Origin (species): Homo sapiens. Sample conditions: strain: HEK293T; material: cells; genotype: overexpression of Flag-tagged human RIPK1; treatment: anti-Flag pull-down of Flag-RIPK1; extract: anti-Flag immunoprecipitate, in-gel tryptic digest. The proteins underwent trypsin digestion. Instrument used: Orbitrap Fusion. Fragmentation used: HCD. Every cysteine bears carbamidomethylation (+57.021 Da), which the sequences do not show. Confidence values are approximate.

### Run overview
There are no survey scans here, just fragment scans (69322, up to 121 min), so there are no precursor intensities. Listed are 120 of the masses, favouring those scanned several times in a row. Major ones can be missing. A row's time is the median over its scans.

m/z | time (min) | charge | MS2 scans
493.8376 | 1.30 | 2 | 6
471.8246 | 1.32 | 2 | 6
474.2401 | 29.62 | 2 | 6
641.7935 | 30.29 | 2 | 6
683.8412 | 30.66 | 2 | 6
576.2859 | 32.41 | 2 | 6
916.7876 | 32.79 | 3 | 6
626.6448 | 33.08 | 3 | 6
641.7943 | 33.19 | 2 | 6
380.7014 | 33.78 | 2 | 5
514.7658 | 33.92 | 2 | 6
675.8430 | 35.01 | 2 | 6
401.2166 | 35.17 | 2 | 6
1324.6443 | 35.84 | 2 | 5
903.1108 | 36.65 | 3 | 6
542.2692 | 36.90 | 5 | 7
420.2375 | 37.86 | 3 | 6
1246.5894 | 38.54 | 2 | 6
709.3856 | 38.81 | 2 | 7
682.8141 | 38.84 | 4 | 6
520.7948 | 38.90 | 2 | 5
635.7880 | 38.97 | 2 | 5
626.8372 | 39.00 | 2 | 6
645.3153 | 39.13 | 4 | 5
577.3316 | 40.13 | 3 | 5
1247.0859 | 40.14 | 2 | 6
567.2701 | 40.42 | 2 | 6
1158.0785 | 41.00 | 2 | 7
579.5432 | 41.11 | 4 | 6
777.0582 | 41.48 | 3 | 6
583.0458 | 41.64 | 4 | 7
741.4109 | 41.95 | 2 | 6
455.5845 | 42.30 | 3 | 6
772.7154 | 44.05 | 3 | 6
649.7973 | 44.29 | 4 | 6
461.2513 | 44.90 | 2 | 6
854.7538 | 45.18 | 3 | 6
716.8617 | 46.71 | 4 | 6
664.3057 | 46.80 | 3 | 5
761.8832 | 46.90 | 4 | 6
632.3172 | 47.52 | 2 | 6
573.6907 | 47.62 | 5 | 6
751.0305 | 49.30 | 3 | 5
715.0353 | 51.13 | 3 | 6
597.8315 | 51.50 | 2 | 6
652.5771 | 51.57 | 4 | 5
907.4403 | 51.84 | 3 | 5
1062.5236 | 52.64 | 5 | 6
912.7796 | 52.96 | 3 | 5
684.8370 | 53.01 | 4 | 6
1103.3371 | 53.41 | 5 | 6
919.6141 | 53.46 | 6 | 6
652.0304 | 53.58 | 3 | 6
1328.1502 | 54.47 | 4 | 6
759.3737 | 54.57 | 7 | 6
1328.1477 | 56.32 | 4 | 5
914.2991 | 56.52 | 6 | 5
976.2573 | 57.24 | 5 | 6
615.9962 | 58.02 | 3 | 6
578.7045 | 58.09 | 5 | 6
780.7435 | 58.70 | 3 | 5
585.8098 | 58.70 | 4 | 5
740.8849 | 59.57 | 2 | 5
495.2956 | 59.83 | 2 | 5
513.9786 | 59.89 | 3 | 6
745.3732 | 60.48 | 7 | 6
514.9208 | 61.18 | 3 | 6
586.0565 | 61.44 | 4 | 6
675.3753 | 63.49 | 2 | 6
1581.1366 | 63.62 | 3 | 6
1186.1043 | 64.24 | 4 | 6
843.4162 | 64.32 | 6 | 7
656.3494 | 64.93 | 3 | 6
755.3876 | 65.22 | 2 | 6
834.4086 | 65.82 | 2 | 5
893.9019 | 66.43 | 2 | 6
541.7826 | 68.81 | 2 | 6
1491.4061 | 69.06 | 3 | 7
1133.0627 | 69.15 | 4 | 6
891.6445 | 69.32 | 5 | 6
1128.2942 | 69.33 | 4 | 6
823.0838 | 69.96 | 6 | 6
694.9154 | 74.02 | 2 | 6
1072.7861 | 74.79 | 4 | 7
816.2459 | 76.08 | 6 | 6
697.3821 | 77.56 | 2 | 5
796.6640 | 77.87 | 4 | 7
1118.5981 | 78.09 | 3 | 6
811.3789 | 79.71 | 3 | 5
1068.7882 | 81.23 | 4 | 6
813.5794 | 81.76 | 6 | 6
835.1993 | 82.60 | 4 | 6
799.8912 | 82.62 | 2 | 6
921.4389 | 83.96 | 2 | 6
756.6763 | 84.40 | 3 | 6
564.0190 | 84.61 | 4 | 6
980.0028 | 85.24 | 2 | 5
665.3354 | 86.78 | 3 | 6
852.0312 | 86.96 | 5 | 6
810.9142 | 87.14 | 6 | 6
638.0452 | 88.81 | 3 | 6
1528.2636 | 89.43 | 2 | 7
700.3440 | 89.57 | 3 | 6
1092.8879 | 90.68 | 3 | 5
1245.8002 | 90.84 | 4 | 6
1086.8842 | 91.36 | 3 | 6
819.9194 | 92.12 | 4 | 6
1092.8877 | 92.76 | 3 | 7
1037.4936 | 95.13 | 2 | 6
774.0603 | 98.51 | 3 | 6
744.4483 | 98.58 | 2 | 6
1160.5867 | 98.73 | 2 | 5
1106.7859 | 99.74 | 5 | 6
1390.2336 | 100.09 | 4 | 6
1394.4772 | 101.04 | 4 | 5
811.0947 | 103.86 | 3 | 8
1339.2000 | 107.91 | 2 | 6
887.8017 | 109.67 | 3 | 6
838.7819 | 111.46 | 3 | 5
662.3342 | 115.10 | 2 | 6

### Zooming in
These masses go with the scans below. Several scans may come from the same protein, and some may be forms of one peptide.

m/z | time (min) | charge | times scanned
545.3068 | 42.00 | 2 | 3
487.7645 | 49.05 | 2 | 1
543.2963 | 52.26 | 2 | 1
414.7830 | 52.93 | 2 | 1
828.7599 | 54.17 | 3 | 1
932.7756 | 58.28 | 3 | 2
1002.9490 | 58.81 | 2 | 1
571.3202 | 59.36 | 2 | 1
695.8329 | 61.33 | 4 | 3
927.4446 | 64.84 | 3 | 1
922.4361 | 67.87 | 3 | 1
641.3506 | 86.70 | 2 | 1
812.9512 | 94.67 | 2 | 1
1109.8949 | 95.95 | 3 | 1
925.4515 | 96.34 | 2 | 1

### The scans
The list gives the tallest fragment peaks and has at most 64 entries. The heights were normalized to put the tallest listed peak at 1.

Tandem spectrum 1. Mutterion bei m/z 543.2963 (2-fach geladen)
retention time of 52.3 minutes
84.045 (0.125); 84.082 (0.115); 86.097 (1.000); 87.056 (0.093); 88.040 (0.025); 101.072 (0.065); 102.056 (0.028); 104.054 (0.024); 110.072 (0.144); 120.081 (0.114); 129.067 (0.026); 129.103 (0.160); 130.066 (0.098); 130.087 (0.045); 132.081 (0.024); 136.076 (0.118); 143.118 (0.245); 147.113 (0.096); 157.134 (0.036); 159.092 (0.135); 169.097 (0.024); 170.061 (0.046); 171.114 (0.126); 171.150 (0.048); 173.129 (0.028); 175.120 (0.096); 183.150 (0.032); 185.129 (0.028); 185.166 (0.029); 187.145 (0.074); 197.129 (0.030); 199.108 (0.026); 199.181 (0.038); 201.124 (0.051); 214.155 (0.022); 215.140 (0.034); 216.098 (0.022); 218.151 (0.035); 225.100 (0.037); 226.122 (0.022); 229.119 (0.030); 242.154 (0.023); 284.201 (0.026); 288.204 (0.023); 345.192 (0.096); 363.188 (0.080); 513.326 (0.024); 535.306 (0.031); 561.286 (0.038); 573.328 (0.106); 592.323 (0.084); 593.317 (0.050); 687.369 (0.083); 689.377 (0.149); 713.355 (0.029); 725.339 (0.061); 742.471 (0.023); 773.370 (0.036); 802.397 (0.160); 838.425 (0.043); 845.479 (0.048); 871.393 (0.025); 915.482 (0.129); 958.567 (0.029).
Ion assignments:
84.045 E-H2O immonium
84.082 K-NH3 immonium
86.097 L/I immonium
87.056 N immonium
88.040 D immonium
102.056 E immonium
129.103 y(1)-H2O
130.087 y(1)-NH3
143.118 a(2)
147.113 y(1)
171.114 b(2)
173.129 int(IS-CO)
201.124 int(IS)
229.119 int(LD)
284.201 b(3)
363.188 y(3)
573.328 y(5)
687.369 y(6)
802.397 y(7)
915.482 y(8)
Rank 1: GLLDNPISEK
Confidence: 0.99
Protein: Outer kinetochore KNL1 complex subunit KNL1 (KNL1, Q8NG31)
Apparently also in the isolation window: LCSAHGVLVPGGFGVR/3 at m/z 542.63, with y(1) 175.120, y(6) 592.323, y(7) 689.377, b(7) 725.339, b(8) 838.425

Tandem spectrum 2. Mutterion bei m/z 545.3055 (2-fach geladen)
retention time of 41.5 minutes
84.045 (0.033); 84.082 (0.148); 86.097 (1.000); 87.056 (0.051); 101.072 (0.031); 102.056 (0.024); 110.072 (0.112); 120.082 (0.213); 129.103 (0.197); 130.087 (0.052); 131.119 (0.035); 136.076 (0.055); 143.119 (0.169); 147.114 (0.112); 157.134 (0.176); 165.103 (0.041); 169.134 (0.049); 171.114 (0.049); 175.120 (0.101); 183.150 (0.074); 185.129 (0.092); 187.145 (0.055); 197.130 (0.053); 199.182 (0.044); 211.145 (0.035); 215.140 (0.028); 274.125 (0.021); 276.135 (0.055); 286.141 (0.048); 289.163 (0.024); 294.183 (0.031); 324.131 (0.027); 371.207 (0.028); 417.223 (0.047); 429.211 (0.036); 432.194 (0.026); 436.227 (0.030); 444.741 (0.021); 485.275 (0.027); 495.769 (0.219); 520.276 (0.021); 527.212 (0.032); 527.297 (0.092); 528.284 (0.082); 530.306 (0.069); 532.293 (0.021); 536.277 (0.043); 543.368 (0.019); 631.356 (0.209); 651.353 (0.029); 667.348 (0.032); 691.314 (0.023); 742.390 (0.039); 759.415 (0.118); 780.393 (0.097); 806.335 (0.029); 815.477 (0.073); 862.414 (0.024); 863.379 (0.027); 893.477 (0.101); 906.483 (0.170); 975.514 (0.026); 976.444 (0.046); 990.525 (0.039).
Ion assignments:
84.045 E-H2O immonium
84.082 K-NH3 immonium
86.097 L/I immonium
87.056 N immonium
102.056 E immonium
129.103 y(1)-H2O
130.087 y(1)-NH3
136.076 Y immonium
147.114 y(1)
169.134 a(2)
197.130 b(2)
495.769 y(8)^2+
520.276 y(4)-NH3
536.277 b(5)-NH3
651.353 y(5)
667.348 b(6)
780.393 y(6)
893.477 y(7)
990.525 y(8)
Rank 1: VPLENNYLK
Confidence: 0.99
Protein: Outer kinetochore KNL1 complex subunit KNL1 (KNL1, Q8NG31)

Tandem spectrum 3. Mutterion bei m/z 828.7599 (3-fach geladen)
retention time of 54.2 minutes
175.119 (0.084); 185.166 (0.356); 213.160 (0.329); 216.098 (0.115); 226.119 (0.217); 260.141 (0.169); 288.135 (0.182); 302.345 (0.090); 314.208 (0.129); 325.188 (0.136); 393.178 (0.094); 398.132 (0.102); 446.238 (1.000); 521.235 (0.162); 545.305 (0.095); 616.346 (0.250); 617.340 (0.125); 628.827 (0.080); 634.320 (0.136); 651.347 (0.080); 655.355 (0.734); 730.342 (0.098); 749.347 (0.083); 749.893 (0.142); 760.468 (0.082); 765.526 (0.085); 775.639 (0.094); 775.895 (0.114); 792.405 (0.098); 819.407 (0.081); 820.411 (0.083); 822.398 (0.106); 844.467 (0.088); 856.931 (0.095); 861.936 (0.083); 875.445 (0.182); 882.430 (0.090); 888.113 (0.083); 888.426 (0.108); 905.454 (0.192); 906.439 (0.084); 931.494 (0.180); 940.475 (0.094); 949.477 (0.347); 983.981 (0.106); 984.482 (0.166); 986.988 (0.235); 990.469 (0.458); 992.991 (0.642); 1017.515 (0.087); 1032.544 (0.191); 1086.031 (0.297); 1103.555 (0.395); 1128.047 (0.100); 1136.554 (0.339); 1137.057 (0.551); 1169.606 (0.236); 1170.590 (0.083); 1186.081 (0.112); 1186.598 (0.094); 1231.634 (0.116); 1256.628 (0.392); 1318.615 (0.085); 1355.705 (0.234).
Ion assignments:
175.119 y(1)
185.166 a(2)
213.160 b(2)
314.208 b(3)
617.340 y(5)
628.827 y(11)^2+
792.405 y(14)^2+
844.467 y(7)
856.931 y(15)^2+
931.494 y(8)
940.475 y(17)-H2O^2+
949.477 y(17)^2+
983.981 y(18)-H2O^2+
984.482 y(18)-NH3^2+
992.991 y(18)^2+
1032.544 y(9)
1086.031 y(19)^2+
1128.047 y(20)-NH3^2+
1136.554 y(20)^2+
1137.057 y(20)^2+ isotope
1169.606 y(10)
1256.628 y(11)
1355.705 y(12)
Rank 1: VLTWSGQEEVVSHTSQVQLSNR
Confidence: 0.99
Protein: Ubiquitin-conjugating enzyme E2 variant 3 (UEVLD, Q8IX04)

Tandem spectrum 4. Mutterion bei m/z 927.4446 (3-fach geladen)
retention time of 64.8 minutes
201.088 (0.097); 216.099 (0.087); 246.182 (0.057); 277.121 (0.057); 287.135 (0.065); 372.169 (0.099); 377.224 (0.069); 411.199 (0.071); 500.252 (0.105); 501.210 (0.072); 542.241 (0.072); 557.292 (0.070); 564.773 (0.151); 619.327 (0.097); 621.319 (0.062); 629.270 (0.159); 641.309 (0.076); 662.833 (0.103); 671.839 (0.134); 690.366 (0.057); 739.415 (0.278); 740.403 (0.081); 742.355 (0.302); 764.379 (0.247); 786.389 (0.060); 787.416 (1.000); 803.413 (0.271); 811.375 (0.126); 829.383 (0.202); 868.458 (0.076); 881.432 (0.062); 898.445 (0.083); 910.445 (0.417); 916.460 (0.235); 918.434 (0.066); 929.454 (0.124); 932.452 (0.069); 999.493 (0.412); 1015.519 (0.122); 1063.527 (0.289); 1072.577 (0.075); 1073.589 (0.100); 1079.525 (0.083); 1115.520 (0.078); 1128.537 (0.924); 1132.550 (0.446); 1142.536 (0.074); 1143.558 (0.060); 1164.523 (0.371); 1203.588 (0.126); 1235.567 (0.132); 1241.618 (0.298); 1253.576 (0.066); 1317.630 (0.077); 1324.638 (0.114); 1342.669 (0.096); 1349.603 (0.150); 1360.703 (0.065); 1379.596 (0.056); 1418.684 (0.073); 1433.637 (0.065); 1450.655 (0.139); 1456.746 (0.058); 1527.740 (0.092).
Ion assignments: no assignments
Rank 1: unidentified

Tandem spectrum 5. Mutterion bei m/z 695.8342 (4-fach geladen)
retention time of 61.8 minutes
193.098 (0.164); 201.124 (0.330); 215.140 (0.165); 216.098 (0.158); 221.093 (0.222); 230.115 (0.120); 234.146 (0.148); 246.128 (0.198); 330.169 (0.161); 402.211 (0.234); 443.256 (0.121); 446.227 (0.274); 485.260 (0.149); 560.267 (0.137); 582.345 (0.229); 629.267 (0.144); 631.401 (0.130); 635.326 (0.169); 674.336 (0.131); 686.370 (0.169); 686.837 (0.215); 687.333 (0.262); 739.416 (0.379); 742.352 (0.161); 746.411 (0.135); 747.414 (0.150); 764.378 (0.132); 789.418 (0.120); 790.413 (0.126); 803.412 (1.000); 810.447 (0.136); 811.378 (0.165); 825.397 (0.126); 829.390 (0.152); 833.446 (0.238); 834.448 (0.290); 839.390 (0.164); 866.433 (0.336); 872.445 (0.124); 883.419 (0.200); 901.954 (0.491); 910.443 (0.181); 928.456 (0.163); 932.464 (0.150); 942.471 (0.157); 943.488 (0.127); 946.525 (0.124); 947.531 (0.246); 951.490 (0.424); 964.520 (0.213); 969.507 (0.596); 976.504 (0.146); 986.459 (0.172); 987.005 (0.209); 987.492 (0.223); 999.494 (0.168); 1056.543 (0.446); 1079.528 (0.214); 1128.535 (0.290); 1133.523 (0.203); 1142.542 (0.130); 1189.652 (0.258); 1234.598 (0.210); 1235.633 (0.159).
Ion assignments:
402.211 y(7)^2+
629.267 b(5)
635.326 y(5)
739.416 y(7)-CH4SO
742.352 b(6)
803.412 y(7)
811.378 y(14)-NH3^2+
825.397 b(7)-H2O
932.464 y(8)
942.471 b(8)
1079.528 y(9)
1142.542 b(10)
Rank 1: AYHEQLTVAEITNACFEPANQM[+15.9949]VK
Confidence: 0.90
Protein: Tubulin alpha-1C chain (TUBA1C, Q9BQE3)
Apparently also in the isolation window: TVELLSGVVDQTK/2 at m/z 694.89, with b(2) 201.124, b(3) 330.169, y(7) 746.411, y(8) 833.446, y(9) 946.525

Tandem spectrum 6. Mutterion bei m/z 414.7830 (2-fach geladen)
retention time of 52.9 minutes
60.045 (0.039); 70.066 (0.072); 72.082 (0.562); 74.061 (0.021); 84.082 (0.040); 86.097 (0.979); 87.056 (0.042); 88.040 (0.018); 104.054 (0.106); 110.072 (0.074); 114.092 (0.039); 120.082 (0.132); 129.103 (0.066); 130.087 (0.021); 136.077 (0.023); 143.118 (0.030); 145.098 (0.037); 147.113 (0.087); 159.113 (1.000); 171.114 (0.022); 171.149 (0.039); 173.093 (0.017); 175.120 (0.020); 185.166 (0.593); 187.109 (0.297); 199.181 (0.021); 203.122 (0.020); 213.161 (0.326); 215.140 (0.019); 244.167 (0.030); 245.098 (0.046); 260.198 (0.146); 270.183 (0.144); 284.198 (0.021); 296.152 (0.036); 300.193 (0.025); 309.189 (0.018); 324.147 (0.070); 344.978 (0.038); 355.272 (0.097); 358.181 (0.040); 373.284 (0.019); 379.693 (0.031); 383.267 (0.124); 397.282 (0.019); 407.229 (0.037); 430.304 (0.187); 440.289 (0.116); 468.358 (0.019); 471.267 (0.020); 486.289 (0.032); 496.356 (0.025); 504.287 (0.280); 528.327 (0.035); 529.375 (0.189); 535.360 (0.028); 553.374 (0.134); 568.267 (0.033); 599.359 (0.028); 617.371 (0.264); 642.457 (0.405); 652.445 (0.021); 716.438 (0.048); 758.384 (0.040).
Ion assignments:
60.045 a(1)
72.082 V immonium
84.082 K-NH3 immonium
86.097 L/I immonium
129.103 y(1)-H2O
130.087 y(1)-NH3
143.118 int(GL-CO)
147.113 y(1)
159.113 a(2)
171.114 int(GL)
185.166 int(VI-CO)
187.109 b(2)
213.161 int(VI)
260.198 y(2)
270.183 int(IVG)
284.198 int(GLI)
300.193 b(3)
355.272 y(3)-H2O
373.284 y(3)
383.267 int(IVGL)
430.304 y(4)
529.375 y(5)
642.457 y(6)
Rank 1: SVIVGLIK
Confidence: 0.99
Protein: Ubiquitin-conjugating enzyme E2 variant 3 (UEVLD, Q8IX04)

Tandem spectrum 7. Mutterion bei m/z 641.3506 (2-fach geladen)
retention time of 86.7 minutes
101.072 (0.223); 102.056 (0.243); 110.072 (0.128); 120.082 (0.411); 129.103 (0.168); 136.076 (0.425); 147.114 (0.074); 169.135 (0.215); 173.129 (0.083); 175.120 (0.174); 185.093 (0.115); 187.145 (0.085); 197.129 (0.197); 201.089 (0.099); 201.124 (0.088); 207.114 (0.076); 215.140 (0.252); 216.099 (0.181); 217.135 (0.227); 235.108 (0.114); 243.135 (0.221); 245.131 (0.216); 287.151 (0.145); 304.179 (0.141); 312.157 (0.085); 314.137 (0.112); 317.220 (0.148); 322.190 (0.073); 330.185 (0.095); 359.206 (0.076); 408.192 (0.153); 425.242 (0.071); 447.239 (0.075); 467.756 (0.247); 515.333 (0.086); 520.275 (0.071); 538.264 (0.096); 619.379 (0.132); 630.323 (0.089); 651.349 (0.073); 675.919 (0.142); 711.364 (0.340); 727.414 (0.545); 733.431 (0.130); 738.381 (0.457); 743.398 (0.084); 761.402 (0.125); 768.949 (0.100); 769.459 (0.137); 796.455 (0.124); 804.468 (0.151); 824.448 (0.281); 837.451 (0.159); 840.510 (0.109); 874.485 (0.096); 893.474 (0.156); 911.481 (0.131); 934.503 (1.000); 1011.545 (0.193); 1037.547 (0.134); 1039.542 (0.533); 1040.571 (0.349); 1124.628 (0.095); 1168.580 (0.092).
Ion assignments:
102.056 E immonium
120.082 F immonium
175.120 y(1)
207.114 a(2)
235.108 b(2)
304.179 y(2)-H2O
322.190 y(2)
330.185 b(3)-H2O
467.756 y(8)^2+
538.264 y(4)
651.349 y(5)
738.381 y(6)
837.451 y(7)
934.503 y(8)
Rank 1: FSLPVSLSEFR
Confidence: 0.99
Protein: GATOR1 complex protein NPRL3 (NPRL3, Q12980)

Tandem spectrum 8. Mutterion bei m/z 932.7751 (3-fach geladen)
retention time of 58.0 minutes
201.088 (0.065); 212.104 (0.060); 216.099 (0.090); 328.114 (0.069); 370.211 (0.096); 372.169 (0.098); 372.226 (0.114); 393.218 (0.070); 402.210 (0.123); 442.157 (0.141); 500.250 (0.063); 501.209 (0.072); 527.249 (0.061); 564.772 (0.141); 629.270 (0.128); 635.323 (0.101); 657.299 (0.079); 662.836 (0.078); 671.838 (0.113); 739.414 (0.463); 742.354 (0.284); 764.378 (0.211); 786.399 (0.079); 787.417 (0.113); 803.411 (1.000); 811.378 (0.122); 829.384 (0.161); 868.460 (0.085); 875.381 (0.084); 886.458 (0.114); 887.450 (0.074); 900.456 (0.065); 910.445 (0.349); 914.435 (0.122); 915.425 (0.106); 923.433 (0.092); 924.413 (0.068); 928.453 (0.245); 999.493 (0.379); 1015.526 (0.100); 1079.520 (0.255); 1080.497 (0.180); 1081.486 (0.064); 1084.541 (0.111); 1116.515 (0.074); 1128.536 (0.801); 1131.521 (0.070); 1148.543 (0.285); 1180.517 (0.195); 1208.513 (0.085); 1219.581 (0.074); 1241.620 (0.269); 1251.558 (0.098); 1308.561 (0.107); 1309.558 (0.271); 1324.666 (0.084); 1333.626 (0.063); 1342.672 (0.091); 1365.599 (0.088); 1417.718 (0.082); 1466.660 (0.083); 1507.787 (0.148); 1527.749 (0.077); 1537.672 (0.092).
Ion assignments: no assignments
Rank 1: no reliable match

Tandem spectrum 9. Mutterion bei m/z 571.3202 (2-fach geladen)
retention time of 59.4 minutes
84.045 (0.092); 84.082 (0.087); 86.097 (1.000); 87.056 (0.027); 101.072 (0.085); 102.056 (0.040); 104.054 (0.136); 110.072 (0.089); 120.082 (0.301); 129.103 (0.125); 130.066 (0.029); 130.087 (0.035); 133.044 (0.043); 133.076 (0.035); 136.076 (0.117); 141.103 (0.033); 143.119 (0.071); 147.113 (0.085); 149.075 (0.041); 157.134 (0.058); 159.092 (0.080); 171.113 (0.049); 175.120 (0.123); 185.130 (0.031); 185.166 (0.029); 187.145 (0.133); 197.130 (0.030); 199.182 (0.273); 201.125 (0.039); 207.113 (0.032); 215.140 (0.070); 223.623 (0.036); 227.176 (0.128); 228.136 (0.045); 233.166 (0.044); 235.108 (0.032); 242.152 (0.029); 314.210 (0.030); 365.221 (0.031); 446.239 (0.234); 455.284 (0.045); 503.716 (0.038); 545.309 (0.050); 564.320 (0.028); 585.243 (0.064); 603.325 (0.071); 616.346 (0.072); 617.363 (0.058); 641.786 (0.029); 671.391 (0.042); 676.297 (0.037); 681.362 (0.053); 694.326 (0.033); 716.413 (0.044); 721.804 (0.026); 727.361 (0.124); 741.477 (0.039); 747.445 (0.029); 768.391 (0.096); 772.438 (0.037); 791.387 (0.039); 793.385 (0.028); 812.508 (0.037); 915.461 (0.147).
Ion assignments:
84.082 K-NH3 immonium
86.097 L/I immonium
120.082 F immonium
129.103 y(1)-H2O
130.087 y(1)-NH3
147.113 y(1)
199.182 a(2)
201.125 y(2)-NH3
207.113 int(FS-CO)
227.176 b(2)
235.108 int(FS)
365.221 y(3)
681.362 y(7)
768.391 y(8)
915.461 y(9)
Rank 1: LLFSSSAAFAK
Confidence: 0.99
Protein: Outer kinetochore KNL1 complex subunit KNL1 (KNL1, Q8NG31)

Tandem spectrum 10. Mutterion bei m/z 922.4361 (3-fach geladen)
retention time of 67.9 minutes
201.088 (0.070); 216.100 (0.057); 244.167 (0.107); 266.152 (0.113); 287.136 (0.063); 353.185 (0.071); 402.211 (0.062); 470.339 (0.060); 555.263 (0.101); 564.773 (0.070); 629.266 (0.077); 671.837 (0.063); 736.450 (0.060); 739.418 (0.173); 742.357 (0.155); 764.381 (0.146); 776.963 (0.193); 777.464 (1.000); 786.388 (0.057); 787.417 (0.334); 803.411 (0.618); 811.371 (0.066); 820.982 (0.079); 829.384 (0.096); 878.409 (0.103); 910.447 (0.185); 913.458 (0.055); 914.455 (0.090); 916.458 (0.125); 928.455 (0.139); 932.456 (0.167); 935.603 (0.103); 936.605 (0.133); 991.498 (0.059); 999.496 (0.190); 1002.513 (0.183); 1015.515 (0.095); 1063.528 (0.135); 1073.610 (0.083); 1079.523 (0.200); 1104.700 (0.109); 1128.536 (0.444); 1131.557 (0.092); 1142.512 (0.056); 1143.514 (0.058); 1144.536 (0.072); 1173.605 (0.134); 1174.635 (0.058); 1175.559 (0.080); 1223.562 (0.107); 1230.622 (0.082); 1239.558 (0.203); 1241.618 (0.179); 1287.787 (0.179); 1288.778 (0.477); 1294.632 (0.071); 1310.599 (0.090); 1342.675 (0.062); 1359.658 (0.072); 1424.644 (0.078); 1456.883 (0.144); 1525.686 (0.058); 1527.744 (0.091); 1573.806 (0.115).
Ion assignments:
629.266 b(5)
742.357 b(6)
787.417 y(7)
916.458 y(8)
1063.528 y(9)
1223.562 y(10)
Rank 1: AYHEQLTVAEITN[+0.9840]ACFEPANQMVK
Confidence: 0.70
Next best: AYHEQLTVAEITNACFEPANQMVK with an M+1 precursor, probability 0.05
Protein: Tubulin alpha-1C chain (TUBA1C, Q9BQE3), if the peptide is right

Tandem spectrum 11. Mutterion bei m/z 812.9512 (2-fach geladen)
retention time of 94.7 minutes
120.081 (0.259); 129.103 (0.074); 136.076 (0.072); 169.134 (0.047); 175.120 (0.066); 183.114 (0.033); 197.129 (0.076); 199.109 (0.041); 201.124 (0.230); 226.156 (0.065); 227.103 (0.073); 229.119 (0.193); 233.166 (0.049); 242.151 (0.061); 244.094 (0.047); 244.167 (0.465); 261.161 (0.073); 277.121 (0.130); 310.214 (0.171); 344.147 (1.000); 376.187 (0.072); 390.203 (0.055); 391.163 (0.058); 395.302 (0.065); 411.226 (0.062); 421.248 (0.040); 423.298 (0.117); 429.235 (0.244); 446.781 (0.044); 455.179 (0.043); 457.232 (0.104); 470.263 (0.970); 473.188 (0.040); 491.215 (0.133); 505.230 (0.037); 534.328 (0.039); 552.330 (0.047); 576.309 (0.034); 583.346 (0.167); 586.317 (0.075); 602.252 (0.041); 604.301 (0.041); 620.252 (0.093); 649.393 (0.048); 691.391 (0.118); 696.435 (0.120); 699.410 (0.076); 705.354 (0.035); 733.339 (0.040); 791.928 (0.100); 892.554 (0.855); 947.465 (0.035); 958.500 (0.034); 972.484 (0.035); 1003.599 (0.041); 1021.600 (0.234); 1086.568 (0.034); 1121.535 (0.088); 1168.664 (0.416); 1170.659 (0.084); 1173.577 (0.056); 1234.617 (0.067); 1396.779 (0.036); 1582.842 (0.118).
Ion assignments:
120.081 F immonium
129.103 y(1)-H2O
169.134 int(PV-CO)
197.129 int(PV)
199.109 int(EP-CO)
201.124 a(2)
226.156 y(2)-H2O
227.103 int(EP)
229.119 b(2)
233.166 int(IF-CO)
244.167 y(2)
261.161 int(IF)
277.121 int(FE)
310.214 int(PVL)
344.147 b(3)
376.187 int(DIF)
390.203 int(IFE)
423.298 int(PVLI)
429.235 a(4)
446.781 y(8)^2+
457.232 b(4)
470.263 y(4)
491.215 int(DDIF)
505.230 int(DIFE)
576.309 a(5)
583.346 y(5)
604.301 b(5)
649.393 int(PVLIPE)
696.435 y(6)
705.354 a(6)
733.339 b(6)
892.554 y(8)
1021.600 y(9)
1168.664 y(10)
1396.779 y(12)
Rank 1: LDDIFEPVLIPEPK
Confidence: 0.99
Protein: Cytoskeleton-associated protein 5 (CKAP5, Q14008)

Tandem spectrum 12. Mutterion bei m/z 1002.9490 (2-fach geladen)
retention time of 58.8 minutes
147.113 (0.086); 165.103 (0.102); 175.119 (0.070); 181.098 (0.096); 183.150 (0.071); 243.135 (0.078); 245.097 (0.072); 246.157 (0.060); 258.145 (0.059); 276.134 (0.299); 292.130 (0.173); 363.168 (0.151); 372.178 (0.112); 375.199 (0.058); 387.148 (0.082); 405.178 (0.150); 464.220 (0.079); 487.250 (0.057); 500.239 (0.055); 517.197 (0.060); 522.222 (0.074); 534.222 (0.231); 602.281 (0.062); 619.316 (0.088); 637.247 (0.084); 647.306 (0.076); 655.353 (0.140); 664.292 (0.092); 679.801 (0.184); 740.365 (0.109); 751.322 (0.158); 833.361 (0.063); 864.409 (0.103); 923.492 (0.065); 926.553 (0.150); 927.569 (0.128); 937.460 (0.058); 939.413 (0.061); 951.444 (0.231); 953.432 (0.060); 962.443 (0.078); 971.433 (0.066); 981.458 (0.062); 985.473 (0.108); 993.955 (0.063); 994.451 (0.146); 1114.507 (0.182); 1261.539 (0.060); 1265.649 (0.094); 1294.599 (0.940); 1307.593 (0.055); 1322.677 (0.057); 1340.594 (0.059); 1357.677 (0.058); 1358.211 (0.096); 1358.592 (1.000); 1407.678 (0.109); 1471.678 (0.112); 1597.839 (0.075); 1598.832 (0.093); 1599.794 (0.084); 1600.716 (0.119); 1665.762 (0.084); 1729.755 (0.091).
Ion assignments:
175.119 y(1)
243.135 int(EL)
245.097 int(PM[+15.9949])
246.157 y(2)
276.134 b(2)
372.178 int(EEL)
375.199 y(3)
405.178 b(3)
500.239 int(QEEL)
517.197 b(4)-NH3
534.222 b(4)
647.306 b(5)
664.292 y(6)
679.801 y(12)^2+
751.322 y(7)
864.409 y(8)
951.444 y(9)
1114.507 y(10)
1261.539 y(11)
1294.599 y(12)-CH4SO
1340.594 y(12)-H2O
1358.592 y(12)
1407.678 y(13)-CH4SO
1471.678 y(13)
1600.716 y(14)
1665.762 y(15)-CH4SO
1729.755 y(15)
Rank 1: FQEELPM[+15.9949]YSLSSSDEAR
Confidence: 0.99
Protein: Ubiquitin-conjugating enzyme E2 variant 3 (UEVLD, Q8IX04)

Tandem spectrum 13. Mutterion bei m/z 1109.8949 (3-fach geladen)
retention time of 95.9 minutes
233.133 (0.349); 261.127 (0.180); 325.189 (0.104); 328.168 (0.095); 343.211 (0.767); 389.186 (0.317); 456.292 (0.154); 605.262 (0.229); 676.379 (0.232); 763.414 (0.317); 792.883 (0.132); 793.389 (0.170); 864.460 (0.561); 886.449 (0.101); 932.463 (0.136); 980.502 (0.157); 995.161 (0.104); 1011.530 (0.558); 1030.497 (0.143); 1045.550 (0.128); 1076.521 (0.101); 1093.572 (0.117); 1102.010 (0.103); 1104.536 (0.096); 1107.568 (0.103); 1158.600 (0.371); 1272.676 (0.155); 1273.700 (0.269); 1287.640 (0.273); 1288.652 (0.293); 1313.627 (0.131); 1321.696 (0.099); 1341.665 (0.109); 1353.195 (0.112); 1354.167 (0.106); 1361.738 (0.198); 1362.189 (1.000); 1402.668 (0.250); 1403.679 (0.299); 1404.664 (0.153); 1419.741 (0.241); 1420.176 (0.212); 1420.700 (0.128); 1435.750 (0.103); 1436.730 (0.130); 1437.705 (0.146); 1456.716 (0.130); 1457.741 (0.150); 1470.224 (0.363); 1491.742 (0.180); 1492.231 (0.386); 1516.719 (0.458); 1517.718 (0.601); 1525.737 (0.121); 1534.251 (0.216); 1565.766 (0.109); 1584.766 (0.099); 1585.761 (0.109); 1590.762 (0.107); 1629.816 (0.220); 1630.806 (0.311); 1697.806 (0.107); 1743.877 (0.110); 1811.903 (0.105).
Ion assignments:
233.133 a(2)
261.127 b(2)
325.189 b(3)-CH4SO
343.211 y(3)
389.186 b(3)
456.292 y(4)
605.262 b(5)
676.379 y(6)
763.414 y(7)
793.389 b(14)^2+
864.460 y(8)
1011.530 y(9)
1030.497 b(9)
1076.521 b(19)-H2O^2+
1158.600 y(10)
1287.640 y(11)
1288.652 y(11) isotope
1341.665 b(12)
1353.195 y(24)-H2O^2+
1362.189 y(24)^2+
1402.668 y(12)
1403.679 y(12) isotope
1456.716 b(13)
1470.224 y(26)^2+
1516.719 y(13)
1517.718 y(13) isotope
1525.737 y(27)-NH3^2+
1534.251 y(27)^2+
1585.761 b(14)
1629.816 y(14)
1630.806 y(14) isotope
1811.903 b(16)
Rank 1: M[+15.9949]LQTDPTARPTIN[+0.9840]ELLNDEFFTSGYIPAR
Confidence: 0.85
Protein: Serine/threonine-protein kinase PLK1 (PLK1, P53350)

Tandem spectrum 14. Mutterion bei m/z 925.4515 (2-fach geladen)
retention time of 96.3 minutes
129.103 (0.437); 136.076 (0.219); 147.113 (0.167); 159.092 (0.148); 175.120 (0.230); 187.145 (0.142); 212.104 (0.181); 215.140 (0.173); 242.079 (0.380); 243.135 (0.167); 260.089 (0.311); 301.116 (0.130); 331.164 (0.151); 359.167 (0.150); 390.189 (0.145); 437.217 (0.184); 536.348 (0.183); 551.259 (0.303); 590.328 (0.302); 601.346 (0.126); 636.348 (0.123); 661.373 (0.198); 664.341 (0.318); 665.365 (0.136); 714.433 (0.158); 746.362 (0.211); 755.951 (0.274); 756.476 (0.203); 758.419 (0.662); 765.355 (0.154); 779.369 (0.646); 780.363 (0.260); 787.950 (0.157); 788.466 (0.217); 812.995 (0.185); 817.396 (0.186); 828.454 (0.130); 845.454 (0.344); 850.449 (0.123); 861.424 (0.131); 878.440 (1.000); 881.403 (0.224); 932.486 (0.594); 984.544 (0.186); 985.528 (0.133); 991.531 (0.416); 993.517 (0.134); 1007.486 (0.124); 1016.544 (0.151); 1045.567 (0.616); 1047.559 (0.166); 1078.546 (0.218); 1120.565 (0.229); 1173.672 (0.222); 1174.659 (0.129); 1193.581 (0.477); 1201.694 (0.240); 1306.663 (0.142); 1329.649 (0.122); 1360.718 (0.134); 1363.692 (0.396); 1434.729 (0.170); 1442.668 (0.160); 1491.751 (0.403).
Ion assignments:
129.103 y(1)-H2O
136.076 Y immonium
147.113 y(1)
242.079 b(3)-H2O
260.089 b(3)
536.348 y(4)
746.362 y(13)^2+
828.454 y(6)
991.531 y(7)
1078.546 y(8)
1193.581 y(9)
1306.663 y(10)
1363.692 y(11)
1434.729 y(12)
1491.751 y(13)
Rank 1: DSGVGAGIDSYYEYLLK
Confidence: 0.99
Protein: ER degradation-enhancing alpha-mannosidase-like protein 3 (EDEM3, Q9BZQ6)

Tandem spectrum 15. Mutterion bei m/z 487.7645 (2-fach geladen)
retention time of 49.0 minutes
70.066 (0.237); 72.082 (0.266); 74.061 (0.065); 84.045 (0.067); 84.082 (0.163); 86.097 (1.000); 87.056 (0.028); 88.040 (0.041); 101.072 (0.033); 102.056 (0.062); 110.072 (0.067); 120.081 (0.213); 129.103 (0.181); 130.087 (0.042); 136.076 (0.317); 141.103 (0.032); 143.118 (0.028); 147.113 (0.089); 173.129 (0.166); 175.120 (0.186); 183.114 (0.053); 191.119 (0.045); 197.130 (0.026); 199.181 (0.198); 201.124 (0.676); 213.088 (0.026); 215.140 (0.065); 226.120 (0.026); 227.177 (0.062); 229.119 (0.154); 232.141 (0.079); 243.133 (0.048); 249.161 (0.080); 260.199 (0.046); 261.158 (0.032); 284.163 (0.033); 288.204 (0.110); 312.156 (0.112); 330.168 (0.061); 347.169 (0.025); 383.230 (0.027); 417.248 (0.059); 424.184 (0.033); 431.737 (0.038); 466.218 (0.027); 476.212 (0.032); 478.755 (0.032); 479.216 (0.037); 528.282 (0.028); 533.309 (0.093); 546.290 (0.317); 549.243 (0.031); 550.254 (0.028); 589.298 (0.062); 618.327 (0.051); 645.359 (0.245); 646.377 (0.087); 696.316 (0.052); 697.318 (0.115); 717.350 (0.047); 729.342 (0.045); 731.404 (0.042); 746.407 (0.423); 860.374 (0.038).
Ion assignments:
72.082 V immonium
74.061 T immonium
84.045 E-H2O immonium
86.097 L/I immonium
88.040 a(1)
102.056 E immonium
175.120 y(1)
197.130 int(LT-H2O)
201.124 a(2)
215.140 int(LT)
229.119 b(2)
243.133 int(EL)
288.204 y(2)
312.156 b(3)-H2O
330.168 b(3)
417.248 y(3)
478.755 prec-H2O^2+
528.282 y(4)-H2O
546.290 y(4)
645.359 y(5)
746.407 y(6)
Rank 1: DLTVEELR
Confidence: 0.99
Protein: Ubiquitin-conjugating enzyme E2 variant 3 (UEVLD, Q8IX04)

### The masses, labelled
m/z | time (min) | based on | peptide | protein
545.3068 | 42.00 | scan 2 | VPLENNYLK | KNL1
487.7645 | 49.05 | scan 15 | DLTVEELR | UEVLD
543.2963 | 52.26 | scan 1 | GLLDNPISEK | KNL1
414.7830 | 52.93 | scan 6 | SVIVGLIK | UEVLD
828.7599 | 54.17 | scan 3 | VLTWSGQEEVVSHTSQVQLSNR | UEVLD
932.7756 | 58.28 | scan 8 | no label | -
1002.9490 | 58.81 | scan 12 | FQEELPM[+15.9949]YSLSSSDEAR | UEVLD
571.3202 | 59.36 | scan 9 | LLFSSSAAFAK | KNL1
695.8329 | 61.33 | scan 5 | AYHEQLTVAEITNACFEPANQM[+15.9949]VK | TUBA1C
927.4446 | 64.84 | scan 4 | no label | -
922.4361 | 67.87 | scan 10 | AYHEQLTVAEITN[+0.9840]ACFEPANQMVK (uncertain) | TUBA1C, if the peptide is right
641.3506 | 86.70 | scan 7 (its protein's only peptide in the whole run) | FSLPVSLSEFR | NPRL3 (rests on one peptide)
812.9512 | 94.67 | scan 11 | LDDIFEPVLIPEPK | CKAP5
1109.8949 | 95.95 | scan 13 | M[+15.9949]LQTDPTARPTIN[+0.9840]ELLNDEFFTSGYIPAR | PLK1
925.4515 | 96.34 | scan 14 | DSGVGAGIDSYYEYLLK | EDEM3

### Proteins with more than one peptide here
- Scans 1, 2 and 9: 3 peptides of Outer kinetochore KNL1 complex subunit KNL1 (KNL1, Q8NG31). These scans cover residues 190-199, 2267-2277 and 2316-2324 of its 2342 residues.
- Scans 3, 6, 12 and 15: 4 peptides of Ubiquitin-conjugating enzyme E2 variant 3 (UEVLD, Q8IX04). These scans cover residues 19-26, 122-129, 135-151 and 354-375 of its 471 residues.